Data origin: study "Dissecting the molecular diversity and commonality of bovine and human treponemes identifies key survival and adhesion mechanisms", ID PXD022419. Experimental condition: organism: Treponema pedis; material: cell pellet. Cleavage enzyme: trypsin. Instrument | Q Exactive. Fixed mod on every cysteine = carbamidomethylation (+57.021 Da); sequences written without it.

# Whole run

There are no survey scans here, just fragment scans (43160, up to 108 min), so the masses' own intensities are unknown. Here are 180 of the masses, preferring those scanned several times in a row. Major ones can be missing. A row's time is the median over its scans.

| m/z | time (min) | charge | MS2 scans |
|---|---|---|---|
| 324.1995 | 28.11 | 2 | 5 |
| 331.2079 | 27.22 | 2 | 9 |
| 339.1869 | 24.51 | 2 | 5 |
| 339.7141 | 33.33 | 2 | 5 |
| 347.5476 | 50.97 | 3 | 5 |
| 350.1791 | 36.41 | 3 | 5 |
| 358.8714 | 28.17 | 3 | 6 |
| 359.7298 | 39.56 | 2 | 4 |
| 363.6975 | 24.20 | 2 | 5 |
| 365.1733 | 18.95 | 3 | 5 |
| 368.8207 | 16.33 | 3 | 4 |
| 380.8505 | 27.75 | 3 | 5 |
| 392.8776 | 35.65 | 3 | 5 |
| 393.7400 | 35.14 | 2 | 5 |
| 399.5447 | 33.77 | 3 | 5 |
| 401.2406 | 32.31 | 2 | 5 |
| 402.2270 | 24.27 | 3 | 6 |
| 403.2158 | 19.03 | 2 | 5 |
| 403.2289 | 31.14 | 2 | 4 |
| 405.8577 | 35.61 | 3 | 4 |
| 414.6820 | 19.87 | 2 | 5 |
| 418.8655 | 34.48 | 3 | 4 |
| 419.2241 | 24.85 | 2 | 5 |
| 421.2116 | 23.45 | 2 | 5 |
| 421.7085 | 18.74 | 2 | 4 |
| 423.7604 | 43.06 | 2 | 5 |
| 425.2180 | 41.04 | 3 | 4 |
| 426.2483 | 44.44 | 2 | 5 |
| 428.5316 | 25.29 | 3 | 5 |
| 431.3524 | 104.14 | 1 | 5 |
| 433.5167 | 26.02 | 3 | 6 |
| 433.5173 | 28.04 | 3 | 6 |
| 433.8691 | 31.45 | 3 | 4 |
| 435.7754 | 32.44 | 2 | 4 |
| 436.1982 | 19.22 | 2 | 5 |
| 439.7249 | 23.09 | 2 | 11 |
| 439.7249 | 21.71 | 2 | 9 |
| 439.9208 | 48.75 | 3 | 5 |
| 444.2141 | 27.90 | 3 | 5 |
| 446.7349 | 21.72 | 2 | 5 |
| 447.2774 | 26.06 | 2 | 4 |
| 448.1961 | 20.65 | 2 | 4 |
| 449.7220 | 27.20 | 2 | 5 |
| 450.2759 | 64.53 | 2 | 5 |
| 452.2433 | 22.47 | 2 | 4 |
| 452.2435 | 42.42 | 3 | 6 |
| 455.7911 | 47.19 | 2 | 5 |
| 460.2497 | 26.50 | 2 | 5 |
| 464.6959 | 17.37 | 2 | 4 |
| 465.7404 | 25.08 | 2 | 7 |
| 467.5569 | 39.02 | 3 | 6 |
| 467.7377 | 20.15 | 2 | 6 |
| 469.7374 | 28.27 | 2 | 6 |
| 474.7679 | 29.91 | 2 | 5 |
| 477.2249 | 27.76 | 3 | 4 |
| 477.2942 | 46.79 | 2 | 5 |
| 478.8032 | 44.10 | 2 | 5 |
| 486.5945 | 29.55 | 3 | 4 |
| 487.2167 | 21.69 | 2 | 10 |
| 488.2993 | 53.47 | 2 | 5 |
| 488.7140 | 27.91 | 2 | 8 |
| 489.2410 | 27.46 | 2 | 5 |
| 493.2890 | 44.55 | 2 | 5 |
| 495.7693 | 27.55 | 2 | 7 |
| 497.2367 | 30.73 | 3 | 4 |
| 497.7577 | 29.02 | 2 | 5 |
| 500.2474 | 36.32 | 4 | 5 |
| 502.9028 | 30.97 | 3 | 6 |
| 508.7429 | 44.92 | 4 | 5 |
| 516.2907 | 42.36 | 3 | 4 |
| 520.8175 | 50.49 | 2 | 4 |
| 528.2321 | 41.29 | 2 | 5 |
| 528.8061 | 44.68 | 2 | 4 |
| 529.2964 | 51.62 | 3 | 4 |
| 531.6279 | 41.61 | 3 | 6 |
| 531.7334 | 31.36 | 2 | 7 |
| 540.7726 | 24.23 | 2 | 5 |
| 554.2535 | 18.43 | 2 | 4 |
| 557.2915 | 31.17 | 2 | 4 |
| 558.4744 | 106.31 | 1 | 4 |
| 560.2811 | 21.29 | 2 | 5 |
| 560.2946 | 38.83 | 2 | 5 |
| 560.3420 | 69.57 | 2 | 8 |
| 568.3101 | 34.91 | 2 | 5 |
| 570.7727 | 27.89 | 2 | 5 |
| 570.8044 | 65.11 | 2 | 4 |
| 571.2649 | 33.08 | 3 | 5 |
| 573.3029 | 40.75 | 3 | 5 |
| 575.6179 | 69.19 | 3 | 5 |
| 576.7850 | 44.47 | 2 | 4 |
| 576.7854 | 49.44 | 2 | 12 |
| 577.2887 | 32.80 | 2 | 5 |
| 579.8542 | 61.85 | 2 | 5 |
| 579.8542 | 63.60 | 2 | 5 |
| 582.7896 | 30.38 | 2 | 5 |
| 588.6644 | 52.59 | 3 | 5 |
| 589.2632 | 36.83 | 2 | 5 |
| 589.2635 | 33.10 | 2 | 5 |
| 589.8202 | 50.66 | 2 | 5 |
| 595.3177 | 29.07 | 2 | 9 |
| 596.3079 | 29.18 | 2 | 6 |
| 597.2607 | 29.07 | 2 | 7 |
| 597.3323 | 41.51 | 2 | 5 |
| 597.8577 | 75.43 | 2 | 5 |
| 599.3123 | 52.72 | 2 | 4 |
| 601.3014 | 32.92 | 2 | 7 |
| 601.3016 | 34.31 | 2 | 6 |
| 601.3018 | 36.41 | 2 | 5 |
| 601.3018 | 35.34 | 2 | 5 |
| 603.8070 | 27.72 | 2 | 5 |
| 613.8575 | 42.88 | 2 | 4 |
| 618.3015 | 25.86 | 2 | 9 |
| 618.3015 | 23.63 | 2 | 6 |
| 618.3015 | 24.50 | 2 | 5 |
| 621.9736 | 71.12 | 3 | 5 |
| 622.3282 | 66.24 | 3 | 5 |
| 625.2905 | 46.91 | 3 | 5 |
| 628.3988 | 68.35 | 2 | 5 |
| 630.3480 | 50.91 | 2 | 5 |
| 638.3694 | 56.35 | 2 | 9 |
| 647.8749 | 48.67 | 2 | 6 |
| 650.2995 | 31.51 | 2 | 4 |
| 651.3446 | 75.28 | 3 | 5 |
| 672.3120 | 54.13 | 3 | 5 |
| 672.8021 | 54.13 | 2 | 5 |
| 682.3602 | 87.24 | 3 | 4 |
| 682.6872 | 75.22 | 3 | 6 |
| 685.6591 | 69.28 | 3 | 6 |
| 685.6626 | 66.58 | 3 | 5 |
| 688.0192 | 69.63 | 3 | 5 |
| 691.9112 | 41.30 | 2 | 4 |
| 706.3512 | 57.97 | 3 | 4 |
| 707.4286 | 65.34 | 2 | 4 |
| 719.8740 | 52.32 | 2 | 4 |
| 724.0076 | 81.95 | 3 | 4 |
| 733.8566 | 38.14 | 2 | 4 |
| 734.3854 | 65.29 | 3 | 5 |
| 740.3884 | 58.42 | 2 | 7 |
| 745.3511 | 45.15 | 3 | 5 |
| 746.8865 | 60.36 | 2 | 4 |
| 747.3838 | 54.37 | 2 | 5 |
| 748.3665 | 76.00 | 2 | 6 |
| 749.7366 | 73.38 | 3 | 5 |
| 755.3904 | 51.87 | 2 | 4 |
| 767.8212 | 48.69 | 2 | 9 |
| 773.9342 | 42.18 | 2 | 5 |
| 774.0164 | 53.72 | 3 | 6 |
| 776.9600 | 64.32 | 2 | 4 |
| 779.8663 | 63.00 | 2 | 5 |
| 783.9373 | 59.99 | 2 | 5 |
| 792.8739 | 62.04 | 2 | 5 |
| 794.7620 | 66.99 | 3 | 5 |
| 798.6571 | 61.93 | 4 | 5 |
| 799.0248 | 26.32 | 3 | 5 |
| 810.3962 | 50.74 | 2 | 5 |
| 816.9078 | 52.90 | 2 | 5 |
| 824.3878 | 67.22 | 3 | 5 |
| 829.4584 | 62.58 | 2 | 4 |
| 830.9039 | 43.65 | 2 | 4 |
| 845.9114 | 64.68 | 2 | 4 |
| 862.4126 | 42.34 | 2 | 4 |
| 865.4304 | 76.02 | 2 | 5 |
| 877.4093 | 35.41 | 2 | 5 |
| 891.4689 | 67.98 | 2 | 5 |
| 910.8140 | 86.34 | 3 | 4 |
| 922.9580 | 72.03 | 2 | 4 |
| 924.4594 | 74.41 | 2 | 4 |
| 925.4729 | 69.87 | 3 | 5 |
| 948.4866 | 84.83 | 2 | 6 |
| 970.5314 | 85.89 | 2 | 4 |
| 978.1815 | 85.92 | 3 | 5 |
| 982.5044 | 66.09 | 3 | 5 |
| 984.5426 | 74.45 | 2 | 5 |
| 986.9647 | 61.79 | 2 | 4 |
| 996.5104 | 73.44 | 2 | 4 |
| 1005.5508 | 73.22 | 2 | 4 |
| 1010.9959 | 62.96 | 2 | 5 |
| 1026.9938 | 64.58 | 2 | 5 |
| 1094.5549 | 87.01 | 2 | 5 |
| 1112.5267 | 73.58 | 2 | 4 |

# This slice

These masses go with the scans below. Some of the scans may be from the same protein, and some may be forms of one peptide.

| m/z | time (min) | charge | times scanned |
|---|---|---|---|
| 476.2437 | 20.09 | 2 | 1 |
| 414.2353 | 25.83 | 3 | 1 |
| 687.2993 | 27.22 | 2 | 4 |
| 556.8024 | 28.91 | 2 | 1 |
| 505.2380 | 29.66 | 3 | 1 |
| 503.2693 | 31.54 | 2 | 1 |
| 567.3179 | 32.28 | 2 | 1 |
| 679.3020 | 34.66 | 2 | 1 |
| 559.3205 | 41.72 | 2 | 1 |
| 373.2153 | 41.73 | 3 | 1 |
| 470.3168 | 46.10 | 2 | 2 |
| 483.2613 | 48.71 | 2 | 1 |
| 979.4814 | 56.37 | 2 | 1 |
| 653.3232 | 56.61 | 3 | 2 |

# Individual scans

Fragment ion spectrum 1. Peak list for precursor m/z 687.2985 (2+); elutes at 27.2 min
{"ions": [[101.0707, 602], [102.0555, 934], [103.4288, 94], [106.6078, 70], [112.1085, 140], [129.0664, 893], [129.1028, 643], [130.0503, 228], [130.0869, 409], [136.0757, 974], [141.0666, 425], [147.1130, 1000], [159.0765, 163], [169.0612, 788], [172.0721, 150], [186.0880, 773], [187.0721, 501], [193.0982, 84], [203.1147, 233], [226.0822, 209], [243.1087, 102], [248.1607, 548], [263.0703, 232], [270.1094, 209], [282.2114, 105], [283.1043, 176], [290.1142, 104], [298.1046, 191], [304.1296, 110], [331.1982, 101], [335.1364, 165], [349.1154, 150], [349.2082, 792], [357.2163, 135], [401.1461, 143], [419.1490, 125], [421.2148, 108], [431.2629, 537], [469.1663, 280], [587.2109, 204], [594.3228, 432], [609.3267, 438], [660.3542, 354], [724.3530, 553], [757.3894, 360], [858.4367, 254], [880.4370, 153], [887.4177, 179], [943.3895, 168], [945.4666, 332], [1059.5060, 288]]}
Sequence: EGENGYDM[+15.9949]ITTK
Confidence: almost certain, 99%
Alternatives: none found
Protein: Electron transfer flavoproteinalpha/beta-subunit (TPE_1252, S5ZMC3, Treponema pedis)
Peak identities:
102.06	a1
129.10	y1-H2O
130.09	y1-NH3
136.08	imm(Y)
147.11	y1
159.08	a2
169.06	b2-H2O
172.07	NG internal
187.07	b2
248.16	y2
263.07	DM[+15.9949] internal
298.10	b3-H2O
331.20	y3-H2O
335.14	NGY internal
349.21	y3
469.17	b5-H2O
609.33	y5
660.35	y6-CH4SO
724.35	y6
880.44	y8-CH4SO
887.42	y7

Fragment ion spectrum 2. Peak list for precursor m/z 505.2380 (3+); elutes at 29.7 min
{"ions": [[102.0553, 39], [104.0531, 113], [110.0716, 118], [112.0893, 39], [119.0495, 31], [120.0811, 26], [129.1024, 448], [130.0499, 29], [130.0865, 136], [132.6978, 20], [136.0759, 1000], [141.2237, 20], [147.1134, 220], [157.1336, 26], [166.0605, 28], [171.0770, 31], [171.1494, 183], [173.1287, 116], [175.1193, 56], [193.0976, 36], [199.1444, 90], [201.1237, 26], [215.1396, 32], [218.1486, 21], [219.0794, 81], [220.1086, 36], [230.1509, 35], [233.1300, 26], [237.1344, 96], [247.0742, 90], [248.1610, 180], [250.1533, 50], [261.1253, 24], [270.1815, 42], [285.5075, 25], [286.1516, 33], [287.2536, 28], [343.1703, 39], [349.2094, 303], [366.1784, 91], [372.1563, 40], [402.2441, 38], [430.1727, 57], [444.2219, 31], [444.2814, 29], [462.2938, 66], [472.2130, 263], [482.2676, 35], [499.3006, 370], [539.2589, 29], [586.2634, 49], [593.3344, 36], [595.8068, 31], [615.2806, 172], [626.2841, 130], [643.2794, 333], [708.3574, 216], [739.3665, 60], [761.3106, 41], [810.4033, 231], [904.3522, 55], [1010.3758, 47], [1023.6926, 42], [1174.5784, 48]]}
Against scan 1, this peptide measures about 140.11 Da heavier. Shared peaks include that scan's y1, y2 and y3.
Sequence: REGENGYDMITTK
Confidence: almost certain, 99%
Alternatives: none found
Protein: Electron transfer flavoproteinalpha/beta-subunit (TPE_1252, S5ZMC3, Treponema pedis)
Peak identities:
102.06	imm(E)
104.05	imm(M)
129.10	y1-H2O
130.09	y1-NH3
136.08	imm(Y)
147.11	y1
215.14	IT internal
219.08	DM-CO internal
230.15	y2-H2O
247.07	DM internal
248.16	y2
286.15	b2
343.17	b3
349.21	y3
444.22	a4
444.28	y4-H2O
462.29	y4
472.21	b4
586.26	b5
593.33	y5
643.28	b6
708.36	y6
904.35	b8-NH3

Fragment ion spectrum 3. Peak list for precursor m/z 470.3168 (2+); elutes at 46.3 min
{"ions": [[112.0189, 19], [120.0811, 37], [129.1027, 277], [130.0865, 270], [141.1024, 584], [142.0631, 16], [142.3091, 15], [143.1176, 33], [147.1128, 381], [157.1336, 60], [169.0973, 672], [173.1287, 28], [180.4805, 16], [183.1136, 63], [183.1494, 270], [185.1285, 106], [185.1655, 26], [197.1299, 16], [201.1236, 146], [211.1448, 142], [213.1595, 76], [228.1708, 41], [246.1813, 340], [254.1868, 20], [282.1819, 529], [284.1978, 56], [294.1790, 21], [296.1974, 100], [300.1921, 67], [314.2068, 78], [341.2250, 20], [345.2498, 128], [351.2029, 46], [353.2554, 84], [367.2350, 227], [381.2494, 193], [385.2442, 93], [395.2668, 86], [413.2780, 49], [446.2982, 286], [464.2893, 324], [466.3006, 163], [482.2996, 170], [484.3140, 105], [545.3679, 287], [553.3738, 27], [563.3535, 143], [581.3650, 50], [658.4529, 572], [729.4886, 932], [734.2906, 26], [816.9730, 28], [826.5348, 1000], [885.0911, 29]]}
Sequence: LPALVTVVK
Confidence: almost certain, 99%
Alternatives: none found
Protein: Electron transfer flavoproteinalpha/beta-subunit (TPE_1252, S5ZMC3, Treponema pedis)
Peak identities:
129.10	y1-H2O
130.09	y1-NH3
141.10	PA-CO internal
147.11	y1
157.13	AL-CO internal
169.10	PA internal
173.13	VT-CO internal
183.11	VT-H2O internal
183.15	a2
185.13	AL internal
185.17	LV-CO internal
201.12	VT internal
211.14	b2
213.16	LV internal
228.17	y2-H2O
246.18	y2
254.19	a3
282.18	b3
284.20	ALV internal
296.20	LVT-H2O internal
300.19	VTV internal
314.21	LVT internal
345.25	y3
381.25	PALV internal
385.24	ALVT internal
395.27	b4
413.28	LVTV internal
446.30	y4
482.30	PALVT internal
545.37	y5
581.37	PALVTV internal
658.45	y6
729.49	y7
826.53	y8

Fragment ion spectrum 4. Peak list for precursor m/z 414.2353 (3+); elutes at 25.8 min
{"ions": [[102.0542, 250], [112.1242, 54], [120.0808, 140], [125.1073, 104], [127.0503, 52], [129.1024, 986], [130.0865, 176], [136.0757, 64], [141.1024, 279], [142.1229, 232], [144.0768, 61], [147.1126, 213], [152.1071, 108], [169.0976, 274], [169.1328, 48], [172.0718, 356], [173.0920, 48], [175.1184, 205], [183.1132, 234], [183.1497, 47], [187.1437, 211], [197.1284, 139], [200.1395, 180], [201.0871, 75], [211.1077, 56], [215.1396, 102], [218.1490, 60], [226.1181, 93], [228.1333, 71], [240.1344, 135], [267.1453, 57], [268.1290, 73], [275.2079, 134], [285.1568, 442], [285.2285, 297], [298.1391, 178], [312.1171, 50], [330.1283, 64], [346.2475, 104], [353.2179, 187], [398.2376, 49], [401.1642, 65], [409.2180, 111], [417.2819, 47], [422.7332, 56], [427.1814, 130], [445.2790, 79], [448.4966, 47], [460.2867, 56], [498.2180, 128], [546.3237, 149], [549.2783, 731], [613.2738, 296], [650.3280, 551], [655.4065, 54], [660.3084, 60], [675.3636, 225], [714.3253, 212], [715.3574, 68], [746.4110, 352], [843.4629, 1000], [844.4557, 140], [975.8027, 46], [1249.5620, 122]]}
Sequence: LNGLPAEEAAKK
Confidence: almost certain, 99%
Alternatives: none found
Protein: Electron transfer flavoproteinalpha/beta-subunit (TPE_1252, S5ZMC3, Treponema pedis)
Peak identities:
102.05	imm(E)
129.10	y1-H2O
130.09	y1-NH3
147.11	y1
200.14	a2
211.11	b2-NH3
228.13	b2
267.15	b3-H2O
268.13	b3-NH3
275.21	y2
285.16	b3
298.14	PAE internal
312.12	AEE-H2O internal
330.13	AEE internal
346.25	y3
398.24	b4
401.16	AEEA internal
417.28	y4
427.18	PAEE internal
498.22	PAEEA internal
546.32	y5
675.36	y6
746.41	y7
843.46	y8

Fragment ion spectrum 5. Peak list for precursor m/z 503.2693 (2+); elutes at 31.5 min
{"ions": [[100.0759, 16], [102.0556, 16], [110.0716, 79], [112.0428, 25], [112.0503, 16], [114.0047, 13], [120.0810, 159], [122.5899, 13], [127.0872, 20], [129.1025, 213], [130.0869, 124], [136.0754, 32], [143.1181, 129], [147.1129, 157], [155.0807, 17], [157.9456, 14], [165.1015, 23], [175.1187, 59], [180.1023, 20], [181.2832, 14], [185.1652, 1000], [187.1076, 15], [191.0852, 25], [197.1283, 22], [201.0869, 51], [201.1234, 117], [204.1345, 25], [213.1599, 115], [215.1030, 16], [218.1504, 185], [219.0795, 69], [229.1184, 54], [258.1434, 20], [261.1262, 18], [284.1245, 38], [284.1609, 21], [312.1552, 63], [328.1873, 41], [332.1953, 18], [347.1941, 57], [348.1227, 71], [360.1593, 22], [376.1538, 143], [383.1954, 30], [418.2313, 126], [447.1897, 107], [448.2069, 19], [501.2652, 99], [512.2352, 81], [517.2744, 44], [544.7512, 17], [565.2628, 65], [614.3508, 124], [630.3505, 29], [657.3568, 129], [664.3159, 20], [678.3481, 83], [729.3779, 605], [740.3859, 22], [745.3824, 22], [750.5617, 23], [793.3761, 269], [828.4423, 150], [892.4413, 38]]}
Sequence: LVDLM[+15.9949]AEAK
Confidence: almost certain, 99%
Alternatives: none found
Protein: Electron transfer flavoproteinalpha/beta-subunit (TPE_1252, S5ZMC3, Treponema pedis)
Peak identities:
102.06	imm(E)
129.10	y1-H2O
130.09	y1-NH3
147.11	y1
185.17	a2
187.11	VD-CO internal
191.09	M[+15.9949]A-CO internal
201.09	AE internal
201.12	y2-NH3
213.16	b2
215.10	VD internal
218.15	y2
219.08	M[+15.9949]A internal
229.12	DL internal
261.13	LM[+15.9949] internal
328.19	b3
347.19	y3
348.12	M[+15.9949]AE internal
376.15	DLM[+15.9949] internal
418.23	y4
447.19	DLM[+15.9949]A internal
501.27	y5-CH4SO
565.26	y5
614.35	y6-CH4SO
678.35	y6
729.38	y7-CH4SO
793.38	y7
828.44	y8-CH4SO
892.44	y8

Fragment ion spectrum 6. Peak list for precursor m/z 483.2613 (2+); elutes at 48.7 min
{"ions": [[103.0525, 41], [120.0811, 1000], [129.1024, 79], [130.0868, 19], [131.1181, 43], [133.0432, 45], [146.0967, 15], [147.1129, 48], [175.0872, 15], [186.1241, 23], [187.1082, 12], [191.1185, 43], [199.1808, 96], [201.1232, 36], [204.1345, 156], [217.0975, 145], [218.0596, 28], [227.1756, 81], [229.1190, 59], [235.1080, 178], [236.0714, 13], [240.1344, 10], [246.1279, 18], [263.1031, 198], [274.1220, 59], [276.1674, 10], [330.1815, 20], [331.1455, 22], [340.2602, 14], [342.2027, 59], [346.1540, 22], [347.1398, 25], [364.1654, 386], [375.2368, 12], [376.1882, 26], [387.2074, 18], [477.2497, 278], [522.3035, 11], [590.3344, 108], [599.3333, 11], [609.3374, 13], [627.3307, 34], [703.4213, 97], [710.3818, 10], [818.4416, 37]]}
Sequence: FDLILCGK
Confidence: almost certain, 99%
Alternatives: none found
Protein: Electron transfer flavoproteinalpha/beta-subunit (TPE_1252, S5ZMC3, Treponema pedis)
Peak identities:
120.08	imm(F)
129.10	y1-H2O
130.09	y1-NH3
133.04	imm(C(cam))
147.11	y1
186.12	y2-H2O
187.11	y2-NH3
199.18	LI-CO internal
201.12	DL-CO internal
204.13	y2
218.06	CG internal
227.18	LI internal
229.12	DL internal
235.11	a2
246.13	LC-CO internal
263.10	b2
274.12	LC internal
331.15	LCG internal
340.26	LIL internal
342.20	DLI internal
346.15	y3-H2O
347.14	y3-NH3
364.17	y3
376.19	b3
387.21	ILC internal
477.25	y4
590.33	y5
703.42	y6
818.44	y7

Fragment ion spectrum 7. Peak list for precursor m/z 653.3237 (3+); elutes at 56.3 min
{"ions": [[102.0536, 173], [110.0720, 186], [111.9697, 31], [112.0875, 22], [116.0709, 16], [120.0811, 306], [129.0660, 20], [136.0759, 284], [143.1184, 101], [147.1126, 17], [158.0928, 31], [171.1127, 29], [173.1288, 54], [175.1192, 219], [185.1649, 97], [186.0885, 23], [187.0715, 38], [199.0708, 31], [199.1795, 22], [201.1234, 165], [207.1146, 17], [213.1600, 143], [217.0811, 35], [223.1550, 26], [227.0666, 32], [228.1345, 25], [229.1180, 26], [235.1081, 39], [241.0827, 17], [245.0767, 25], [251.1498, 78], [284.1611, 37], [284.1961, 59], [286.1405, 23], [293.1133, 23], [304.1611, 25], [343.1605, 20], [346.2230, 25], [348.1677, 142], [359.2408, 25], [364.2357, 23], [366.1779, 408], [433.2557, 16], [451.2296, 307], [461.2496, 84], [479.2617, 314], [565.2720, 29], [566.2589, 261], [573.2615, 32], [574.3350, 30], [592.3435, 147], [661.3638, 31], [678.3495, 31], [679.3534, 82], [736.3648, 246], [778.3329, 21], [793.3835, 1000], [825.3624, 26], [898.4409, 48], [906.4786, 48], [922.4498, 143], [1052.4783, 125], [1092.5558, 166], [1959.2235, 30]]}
Sequence: EVHILSEEDLGGLDFER
Confidence: almost certain, 99%
Alternatives: none found
Protein: Electron transfer flavoproteinalpha/beta-subunit (TPE_1252, S5ZMC3, Treponema pedis)
Peak identities:
102.05	a1
110.07	imm(H)
112.09	imm(R-NH3)
120.08	imm(F)
143.12	LG-CO internal
158.09	y1-NH3
171.11	LG internal
175.12	y1
199.07	SE-H2O internal
201.12	a2
217.08	SE internal
223.16	HI-CO internal
227.07	ED-H2O internal
228.13	LGG internal
229.12	b2
245.08	ED internal
251.15	HI internal
286.14	DLG internal
304.16	y2
343.16	DLGG internal
348.17	b3-H2O
364.24	HIL internal
366.18	b3
451.23	y3
461.25	b4-H2O
479.26	b4
566.26	y4
574.34	b5-H2O
592.34	b5
661.36	b6-H2O
736.36	y6
793.38	y7
906.48	y8
1052.48	b9

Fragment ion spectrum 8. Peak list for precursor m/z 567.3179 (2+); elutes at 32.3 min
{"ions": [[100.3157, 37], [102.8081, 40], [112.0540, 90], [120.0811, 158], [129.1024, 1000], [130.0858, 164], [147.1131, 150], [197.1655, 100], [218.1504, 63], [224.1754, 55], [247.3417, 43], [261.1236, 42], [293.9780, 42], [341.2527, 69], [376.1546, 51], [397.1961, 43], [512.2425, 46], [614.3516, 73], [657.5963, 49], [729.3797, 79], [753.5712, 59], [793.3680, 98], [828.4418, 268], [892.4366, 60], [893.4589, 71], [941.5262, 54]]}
Compared with scan 5, the neutral mass is about 128.10 Da heavier. Recurring here: that scan's y1, y2, y7 and y8. Shifted by that mass: that scan's b2 to 341.25 (b3 here).
Sequence: KLVDLM[+15.9949]AEAK
Confidence: highly likely, 90%
Alternatives: none found
Protein: Electron transfer flavoproteinalpha/beta-subunit (TPE_1252, S5ZMC3, Treponema pedis)
Peak identities:
129.10	y1-H2O
130.09	y1-NH3
147.11	y1
218.15	y2
224.18	b2-H2O
341.25	b3
376.15	DLM[+15.9949] internal
397.20	y7²⁺
614.35	y6-CH4SO
729.38	y7-CH4SO
793.37	y7
828.44	y8-CH4SO
892.44	y8
941.53	y9-CH4SO

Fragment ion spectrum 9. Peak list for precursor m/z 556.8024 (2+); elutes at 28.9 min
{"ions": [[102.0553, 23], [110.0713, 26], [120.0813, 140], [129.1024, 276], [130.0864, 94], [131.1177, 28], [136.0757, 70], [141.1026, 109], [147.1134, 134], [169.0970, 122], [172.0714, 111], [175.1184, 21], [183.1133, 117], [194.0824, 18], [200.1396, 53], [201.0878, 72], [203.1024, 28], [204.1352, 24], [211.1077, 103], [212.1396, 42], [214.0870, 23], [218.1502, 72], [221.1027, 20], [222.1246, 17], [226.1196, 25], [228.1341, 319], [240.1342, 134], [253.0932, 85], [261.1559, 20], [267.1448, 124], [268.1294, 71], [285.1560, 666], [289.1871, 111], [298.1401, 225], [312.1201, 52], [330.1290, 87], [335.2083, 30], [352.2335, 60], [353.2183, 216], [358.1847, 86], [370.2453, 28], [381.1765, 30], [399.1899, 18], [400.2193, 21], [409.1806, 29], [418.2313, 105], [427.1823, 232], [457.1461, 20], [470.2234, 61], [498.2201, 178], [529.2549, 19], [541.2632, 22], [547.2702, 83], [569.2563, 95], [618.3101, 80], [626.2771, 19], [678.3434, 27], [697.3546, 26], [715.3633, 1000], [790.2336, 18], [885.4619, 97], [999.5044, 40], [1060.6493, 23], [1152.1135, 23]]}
Relative to scan 4, this peptide measures about 128.09 Da lighter. Recurring here: that scan's b2, b3 and y1. Moved by the same mass: scan 4's y3 to 218.15 (y2 here), y4 to 289.19 (y3 here), y5 to 418.23 (y4 here), y6 to 547.27 (y5 here), y7 to 618.31 (y6 here).
Sequence: LNGLPAEEAAK
Confidence: almost certain, 99%
Alternatives: none found
Protein: Electron transfer flavoproteinalpha/beta-subunit (TPE_1252, S5ZMC3, Treponema pedis)
Peak identities:
102.06	imm(E)
129.10	y1-H2O
130.09	y1-NH3
141.10	PA-CO internal
147.11	y1
169.10	PA internal
172.07	NG internal
200.14	a2
201.09	AE internal
211.11	b2-NH3
218.15	y2
228.13	b2
267.14	b3-H2O
268.13	b3-NH3
285.16	b3
289.19	y3
298.14	PAE internal
312.12	AEE-H2O internal
330.13	AEE internal
358.18	y7²⁺
400.22	y4-H2O
418.23	y4
427.18	PAEE internal
498.22	PAEEA internal
547.27	y5
569.26	PAEEAA internal
618.31	y6
678.34	b7-NH3
697.35	y7-H2O
715.36	y7
885.46	y9
999.50	y10

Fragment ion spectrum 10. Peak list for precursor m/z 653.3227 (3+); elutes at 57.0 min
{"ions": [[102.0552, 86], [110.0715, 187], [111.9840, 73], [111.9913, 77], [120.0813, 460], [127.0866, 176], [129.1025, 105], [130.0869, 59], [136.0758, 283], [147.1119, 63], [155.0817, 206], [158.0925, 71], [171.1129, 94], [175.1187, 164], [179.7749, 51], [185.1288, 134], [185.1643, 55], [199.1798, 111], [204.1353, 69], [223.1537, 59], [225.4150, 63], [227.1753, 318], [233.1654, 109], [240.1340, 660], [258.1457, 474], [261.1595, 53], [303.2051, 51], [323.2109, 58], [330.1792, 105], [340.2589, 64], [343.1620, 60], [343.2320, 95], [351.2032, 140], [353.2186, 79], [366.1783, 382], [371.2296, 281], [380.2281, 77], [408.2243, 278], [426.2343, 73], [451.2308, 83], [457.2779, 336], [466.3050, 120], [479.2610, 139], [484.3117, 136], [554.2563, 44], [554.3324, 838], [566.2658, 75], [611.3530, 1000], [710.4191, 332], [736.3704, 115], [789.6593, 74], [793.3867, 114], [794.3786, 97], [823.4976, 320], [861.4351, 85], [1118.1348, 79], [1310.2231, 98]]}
Same precursor as scan 7. The peaks in common include scan 7's b3, b4, y1, y3, y4, y6 and y7.
Sequence: EVHILSEEDLGGLDFER
Confidence: highly likely, 90%
Alternatives: none found
Protein: Electron transfer flavoproteinalpha/beta-subunit (TPE_1252, S5ZMC3, Treponema pedis)
Peak identities:
102.06	a1
110.07	imm(H)
120.08	imm(F)
158.09	y1-NH3
175.12	y1
240.13	b4²⁺
343.16	DLGG internal
366.18	b3
451.23	y3
479.26	b4
566.27	y4
736.37	y6
793.39	y7
Likely also present: GSILLLVGPPGVGK, charge 2, m/z 653.91; its peaks: y1 147.11, y2 204.14, b3 258.15, y3 303.21, b4 371.23, y5 457.28, b5 484.31, y6 554.33, y7 611.35, y8 710.42

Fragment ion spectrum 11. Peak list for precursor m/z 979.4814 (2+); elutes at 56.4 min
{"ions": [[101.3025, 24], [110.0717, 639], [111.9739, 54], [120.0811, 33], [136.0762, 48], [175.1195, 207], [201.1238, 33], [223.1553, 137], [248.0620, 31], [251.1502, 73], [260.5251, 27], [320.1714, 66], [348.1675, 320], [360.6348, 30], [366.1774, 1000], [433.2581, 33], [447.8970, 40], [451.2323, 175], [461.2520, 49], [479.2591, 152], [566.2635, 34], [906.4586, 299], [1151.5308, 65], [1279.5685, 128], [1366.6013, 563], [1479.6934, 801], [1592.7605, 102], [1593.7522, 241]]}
Same neutral mass as scan 7, at another charge and at about the same time. The peaks in common include that scan's b3, b4, y1, y3, y4 and y8.
Sequence: EVHILSEEDLGGLDFER
Confidence: almost certain, 99%
Alternatives: none found
Protein: Electron transfer flavoproteinalpha/beta-subunit (TPE_1252, S5ZMC3, Treponema pedis)
Peak identities:
110.07	imm(H)
120.08	imm(F)
175.12	y1
201.12	a2
223.16	HI-CO internal
251.15	HI internal
348.17	b3-H2O
366.18	b3
451.23	y3
461.25	b4-H2O
479.26	b4
566.26	y4
906.46	y8
1279.57	y11
1366.60	y12
1479.69	y13
1592.76	y14

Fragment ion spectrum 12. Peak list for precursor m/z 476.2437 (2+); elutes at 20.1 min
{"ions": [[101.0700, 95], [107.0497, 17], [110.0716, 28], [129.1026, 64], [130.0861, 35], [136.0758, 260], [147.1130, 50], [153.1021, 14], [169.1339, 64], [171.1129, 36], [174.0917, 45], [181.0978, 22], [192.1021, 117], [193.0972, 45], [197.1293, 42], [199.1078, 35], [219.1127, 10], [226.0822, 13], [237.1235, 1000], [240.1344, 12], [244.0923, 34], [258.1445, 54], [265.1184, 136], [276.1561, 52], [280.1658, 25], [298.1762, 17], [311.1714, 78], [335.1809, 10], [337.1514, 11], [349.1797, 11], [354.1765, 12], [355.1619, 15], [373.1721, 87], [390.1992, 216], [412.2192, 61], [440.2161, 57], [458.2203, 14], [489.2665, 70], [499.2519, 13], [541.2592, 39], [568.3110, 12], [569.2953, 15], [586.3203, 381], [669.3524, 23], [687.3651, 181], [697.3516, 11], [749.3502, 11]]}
Sequence: TYTPVNEK
Confidence: almost certain, 99%
Alternatives: none found
Protein: Electron transfer flavoproteinalpha/beta-subunit (TPE_1252, S5ZMC3, Treponema pedis)
Peak identities:
129.10	y1-H2O
130.09	y1-NH3
136.08	imm(Y)
147.11	y1
169.13	PV-CO internal
171.11	TP-CO internal
181.10	TP-H2O internal
197.13	PV internal
199.11	TP internal
226.08	NE-H2O internal
237.12	a2
244.09	NE internal
258.14	y2-H2O
265.12	b2
276.16	y2
280.17	TPV-H2O internal
298.18	TPV internal
311.17	PVN internal
335.18	y6-H2O²⁺
373.17	y3-NH3
390.20	y3
412.22	TPVN internal
440.22	PVNE internal
489.27	y4
568.31	y5-H2O
569.30	y5-NH3
586.32	y5
669.35	y6-H2O
687.37	y6

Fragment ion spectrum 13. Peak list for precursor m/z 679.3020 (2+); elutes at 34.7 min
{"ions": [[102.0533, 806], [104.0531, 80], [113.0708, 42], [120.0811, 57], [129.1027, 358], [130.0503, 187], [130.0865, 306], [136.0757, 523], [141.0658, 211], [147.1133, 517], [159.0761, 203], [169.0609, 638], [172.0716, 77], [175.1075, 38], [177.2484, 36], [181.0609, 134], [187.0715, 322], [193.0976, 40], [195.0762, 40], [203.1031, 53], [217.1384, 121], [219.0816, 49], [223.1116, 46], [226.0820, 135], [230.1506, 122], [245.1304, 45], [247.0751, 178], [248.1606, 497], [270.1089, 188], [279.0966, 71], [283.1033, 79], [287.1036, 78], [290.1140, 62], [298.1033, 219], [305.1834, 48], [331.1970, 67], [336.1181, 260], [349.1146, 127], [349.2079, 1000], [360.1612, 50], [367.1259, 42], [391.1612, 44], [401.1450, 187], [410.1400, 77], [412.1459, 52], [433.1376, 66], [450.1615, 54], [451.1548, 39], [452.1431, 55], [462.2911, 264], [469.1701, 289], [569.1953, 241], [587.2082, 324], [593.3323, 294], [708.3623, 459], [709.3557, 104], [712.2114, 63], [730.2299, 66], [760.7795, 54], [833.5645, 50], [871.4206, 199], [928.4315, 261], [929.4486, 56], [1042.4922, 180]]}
Compared with scan 1, this peptide measures about 15.99 Da lighter. Shared peaks include that scan's b2, y1, y2 and y3. Moved by the same mass: scan 1's y5 to 593.33, y6 to 708.36, y7 to 871.42.
Sequence: EGENGYDMITTK
Confidence: almost certain, 99%
Alternatives: none found
Protein: Electron transfer flavoproteinalpha/beta-subunit (TPE_1252, S5ZMC3, Treponema pedis)
Peak identities:
102.05	a1
104.05	imm(M)
129.10	y1-H2O
130.09	y1-NH3
136.08	imm(Y)
147.11	y1
159.08	a2
169.06	b2-H2O
172.07	NG internal
175.11	TT-CO internal
187.07	b2
203.10	TT internal
217.14	MI-CO internal
219.08	DM-CO internal
230.15	y2-H2O
245.13	MI internal
247.08	DM internal
248.16	y2
279.10	YD internal
298.10	b3-H2O
331.20	y3-H2O
336.12	GYD internal
349.21	y3
360.16	DMI internal
410.14	YDM internal
412.15	b4-H2O
450.16	NGYD internal
462.29	y4
469.17	b5-H2O
593.33	y5
708.36	y6
871.42	y7
928.43	y8
1042.49	y9

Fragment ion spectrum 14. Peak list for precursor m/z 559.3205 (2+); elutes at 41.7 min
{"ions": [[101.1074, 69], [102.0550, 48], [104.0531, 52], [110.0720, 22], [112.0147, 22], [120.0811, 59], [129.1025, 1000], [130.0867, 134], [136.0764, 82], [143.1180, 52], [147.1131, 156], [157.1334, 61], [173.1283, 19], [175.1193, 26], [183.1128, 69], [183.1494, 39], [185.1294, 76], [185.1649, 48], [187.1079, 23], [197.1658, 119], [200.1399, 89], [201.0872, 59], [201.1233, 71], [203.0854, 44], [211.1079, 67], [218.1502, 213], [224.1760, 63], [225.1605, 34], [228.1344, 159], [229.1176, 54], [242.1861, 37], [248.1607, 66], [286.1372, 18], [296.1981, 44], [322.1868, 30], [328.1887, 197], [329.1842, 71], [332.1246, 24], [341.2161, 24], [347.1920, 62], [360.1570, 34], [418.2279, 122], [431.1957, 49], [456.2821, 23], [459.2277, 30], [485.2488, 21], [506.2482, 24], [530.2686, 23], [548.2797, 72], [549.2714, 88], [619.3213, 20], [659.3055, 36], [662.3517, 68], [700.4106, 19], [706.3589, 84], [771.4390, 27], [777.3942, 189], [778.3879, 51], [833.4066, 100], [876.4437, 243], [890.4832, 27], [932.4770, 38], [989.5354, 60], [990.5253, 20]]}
Compared with scan 8, this peptide measures about 15.99 Da lighter. The peaks in common include scan 8's y1 and y2. Shifted by that mass: scan 8's y8 to 876.44.
Sequence: KLVDLMAEAK
Confidence: almost certain, 99%
Alternatives: none found
Protein: Electron transfer flavoproteinalpha/beta-subunit (TPE_1252, S5ZMC3, Treponema pedis)
Peak identities:
101.11	a1
102.06	imm(E)
104.05	imm(M)
129.10	y1-H2O
130.09	y1-NH3
147.11	y1
200.14	y2-H2O
201.12	y2-NH3
218.15	y2
224.18	b2-H2O
225.16	b2-NH3
242.19	b2
328.19	LVD internal
329.18	y3-H2O
347.19	y3
360.16	DLM internal
418.23	y4
431.20	DLMA internal
456.28	b4
459.23	VDLM internal
549.27	y5
662.35	y6
700.41	b6
771.44	b7
777.39	y7
876.44	y8
989.54	y9

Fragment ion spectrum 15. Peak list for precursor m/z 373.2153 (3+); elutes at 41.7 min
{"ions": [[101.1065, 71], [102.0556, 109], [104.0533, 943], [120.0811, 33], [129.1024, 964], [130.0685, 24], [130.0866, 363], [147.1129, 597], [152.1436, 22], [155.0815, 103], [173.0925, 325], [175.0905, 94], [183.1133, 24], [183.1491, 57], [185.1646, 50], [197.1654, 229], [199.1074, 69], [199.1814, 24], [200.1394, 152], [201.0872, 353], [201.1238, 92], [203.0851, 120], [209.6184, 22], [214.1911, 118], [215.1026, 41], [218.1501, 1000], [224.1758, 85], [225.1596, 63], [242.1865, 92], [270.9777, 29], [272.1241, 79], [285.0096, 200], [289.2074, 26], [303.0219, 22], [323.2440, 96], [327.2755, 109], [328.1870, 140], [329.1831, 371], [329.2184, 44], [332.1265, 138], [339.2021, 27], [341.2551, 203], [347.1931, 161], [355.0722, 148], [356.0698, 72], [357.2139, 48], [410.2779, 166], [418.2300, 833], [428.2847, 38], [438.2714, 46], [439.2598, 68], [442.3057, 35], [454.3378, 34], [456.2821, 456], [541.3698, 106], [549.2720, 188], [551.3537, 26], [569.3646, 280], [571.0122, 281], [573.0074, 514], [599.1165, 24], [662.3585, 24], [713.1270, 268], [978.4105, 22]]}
The same neutral mass as scan 14, at another charge and at about the same time. The peaks in common include scan 14's b2, b4, y1, y2, y3, y4, y5 and y6.
Sequence: KLVDLMAEAK
Confidence: almost certain, 99%
Alternatives: none found
Protein: Electron transfer flavoproteinalpha/beta-subunit (TPE_1252, S5ZMC3, Treponema pedis)
Peak identities:
101.11	a1
102.06	imm(E)
104.05	imm(M)
129.10	y1-H2O
130.09	y1-NH3
147.11	y1
173.09	AE-CO internal
175.09	MA-CO internal
200.14	y2-H2O
201.09	AE internal
201.12	y2-NH3
203.09	MA internal
209.62	y4²⁺
214.19	a2
215.10	VD internal
218.15	y2
224.18	b2-H2O
225.16	b2-NH3
242.19	b2
272.12	AEA internal
323.24	b3-H2O
328.19	LVD internal
329.18	y3-H2O
332.13	MAE internal
341.26	b3
347.19	y3
418.23	y4
428.28	a4
438.27	b4-H2O
439.26	b4-NH3
456.28	b4
541.37	a5
549.27	y5
551.35	b5-H2O
569.36	b5
662.36	y6

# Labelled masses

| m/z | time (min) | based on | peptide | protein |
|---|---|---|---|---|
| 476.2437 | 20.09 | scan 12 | TYTPVNEK | Electron transfer flavoproteinalpha/beta-subunit (S5ZMC3) |
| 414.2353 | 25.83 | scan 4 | LNGLPAEEAAKK | Electron transfer flavoproteinalpha/beta-subunit (S5ZMC3) |
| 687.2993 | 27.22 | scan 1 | EGENGYDM[+15.9949]ITTK | Electron transfer flavoproteinalpha/beta-subunit (S5ZMC3) |
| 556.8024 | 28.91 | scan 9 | LNGLPAEEAAK | Electron transfer flavoproteinalpha/beta-subunit (S5ZMC3) |
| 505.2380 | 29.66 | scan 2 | REGENGYDMITTK | Electron transfer flavoproteinalpha/beta-subunit (S5ZMC3) |
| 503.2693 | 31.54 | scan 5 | LVDLM[+15.9949]AEAK | Electron transfer flavoproteinalpha/beta-subunit (S5ZMC3) |
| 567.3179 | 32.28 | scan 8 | KLVDLM[+15.9949]AEAK | Electron transfer flavoproteinalpha/beta-subunit (S5ZMC3) |
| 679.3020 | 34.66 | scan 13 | EGENGYDMITTK | Electron transfer flavoproteinalpha/beta-subunit (S5ZMC3) |
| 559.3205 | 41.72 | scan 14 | KLVDLMAEAK | Electron transfer flavoproteinalpha/beta-subunit (S5ZMC3) |
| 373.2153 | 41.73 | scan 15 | KLVDLMAEAK | Electron transfer flavoproteinalpha/beta-subunit (S5ZMC3) |
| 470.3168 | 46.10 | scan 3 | LPALVTVVK | Electron transfer flavoproteinalpha/beta-subunit (S5ZMC3) |
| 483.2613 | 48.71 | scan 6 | FDLILCGK | Electron transfer flavoproteinalpha/beta-subunit (S5ZMC3) |
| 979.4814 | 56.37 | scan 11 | EVHILSEEDLGGLDFER | Electron transfer flavoproteinalpha/beta-subunit (S5ZMC3) |
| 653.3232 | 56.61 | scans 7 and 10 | EVHILSEEDLGGLDFER | Electron transfer flavoproteinalpha/beta-subunit (S5ZMC3) |

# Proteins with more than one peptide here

- Scans 1, 2, 3, 4, 5, 6, 7, 8, 9, 10, 11, 12, 13, 14 and 15: 10 peptides of Electron transfer flavoproteinalpha/beta-subunit (TPE_1252, S5ZMC3, Treponema pedis). These scans cover residues 116-123, 163-184, 204-220, 233-240 and 245-265 of its 267 residues.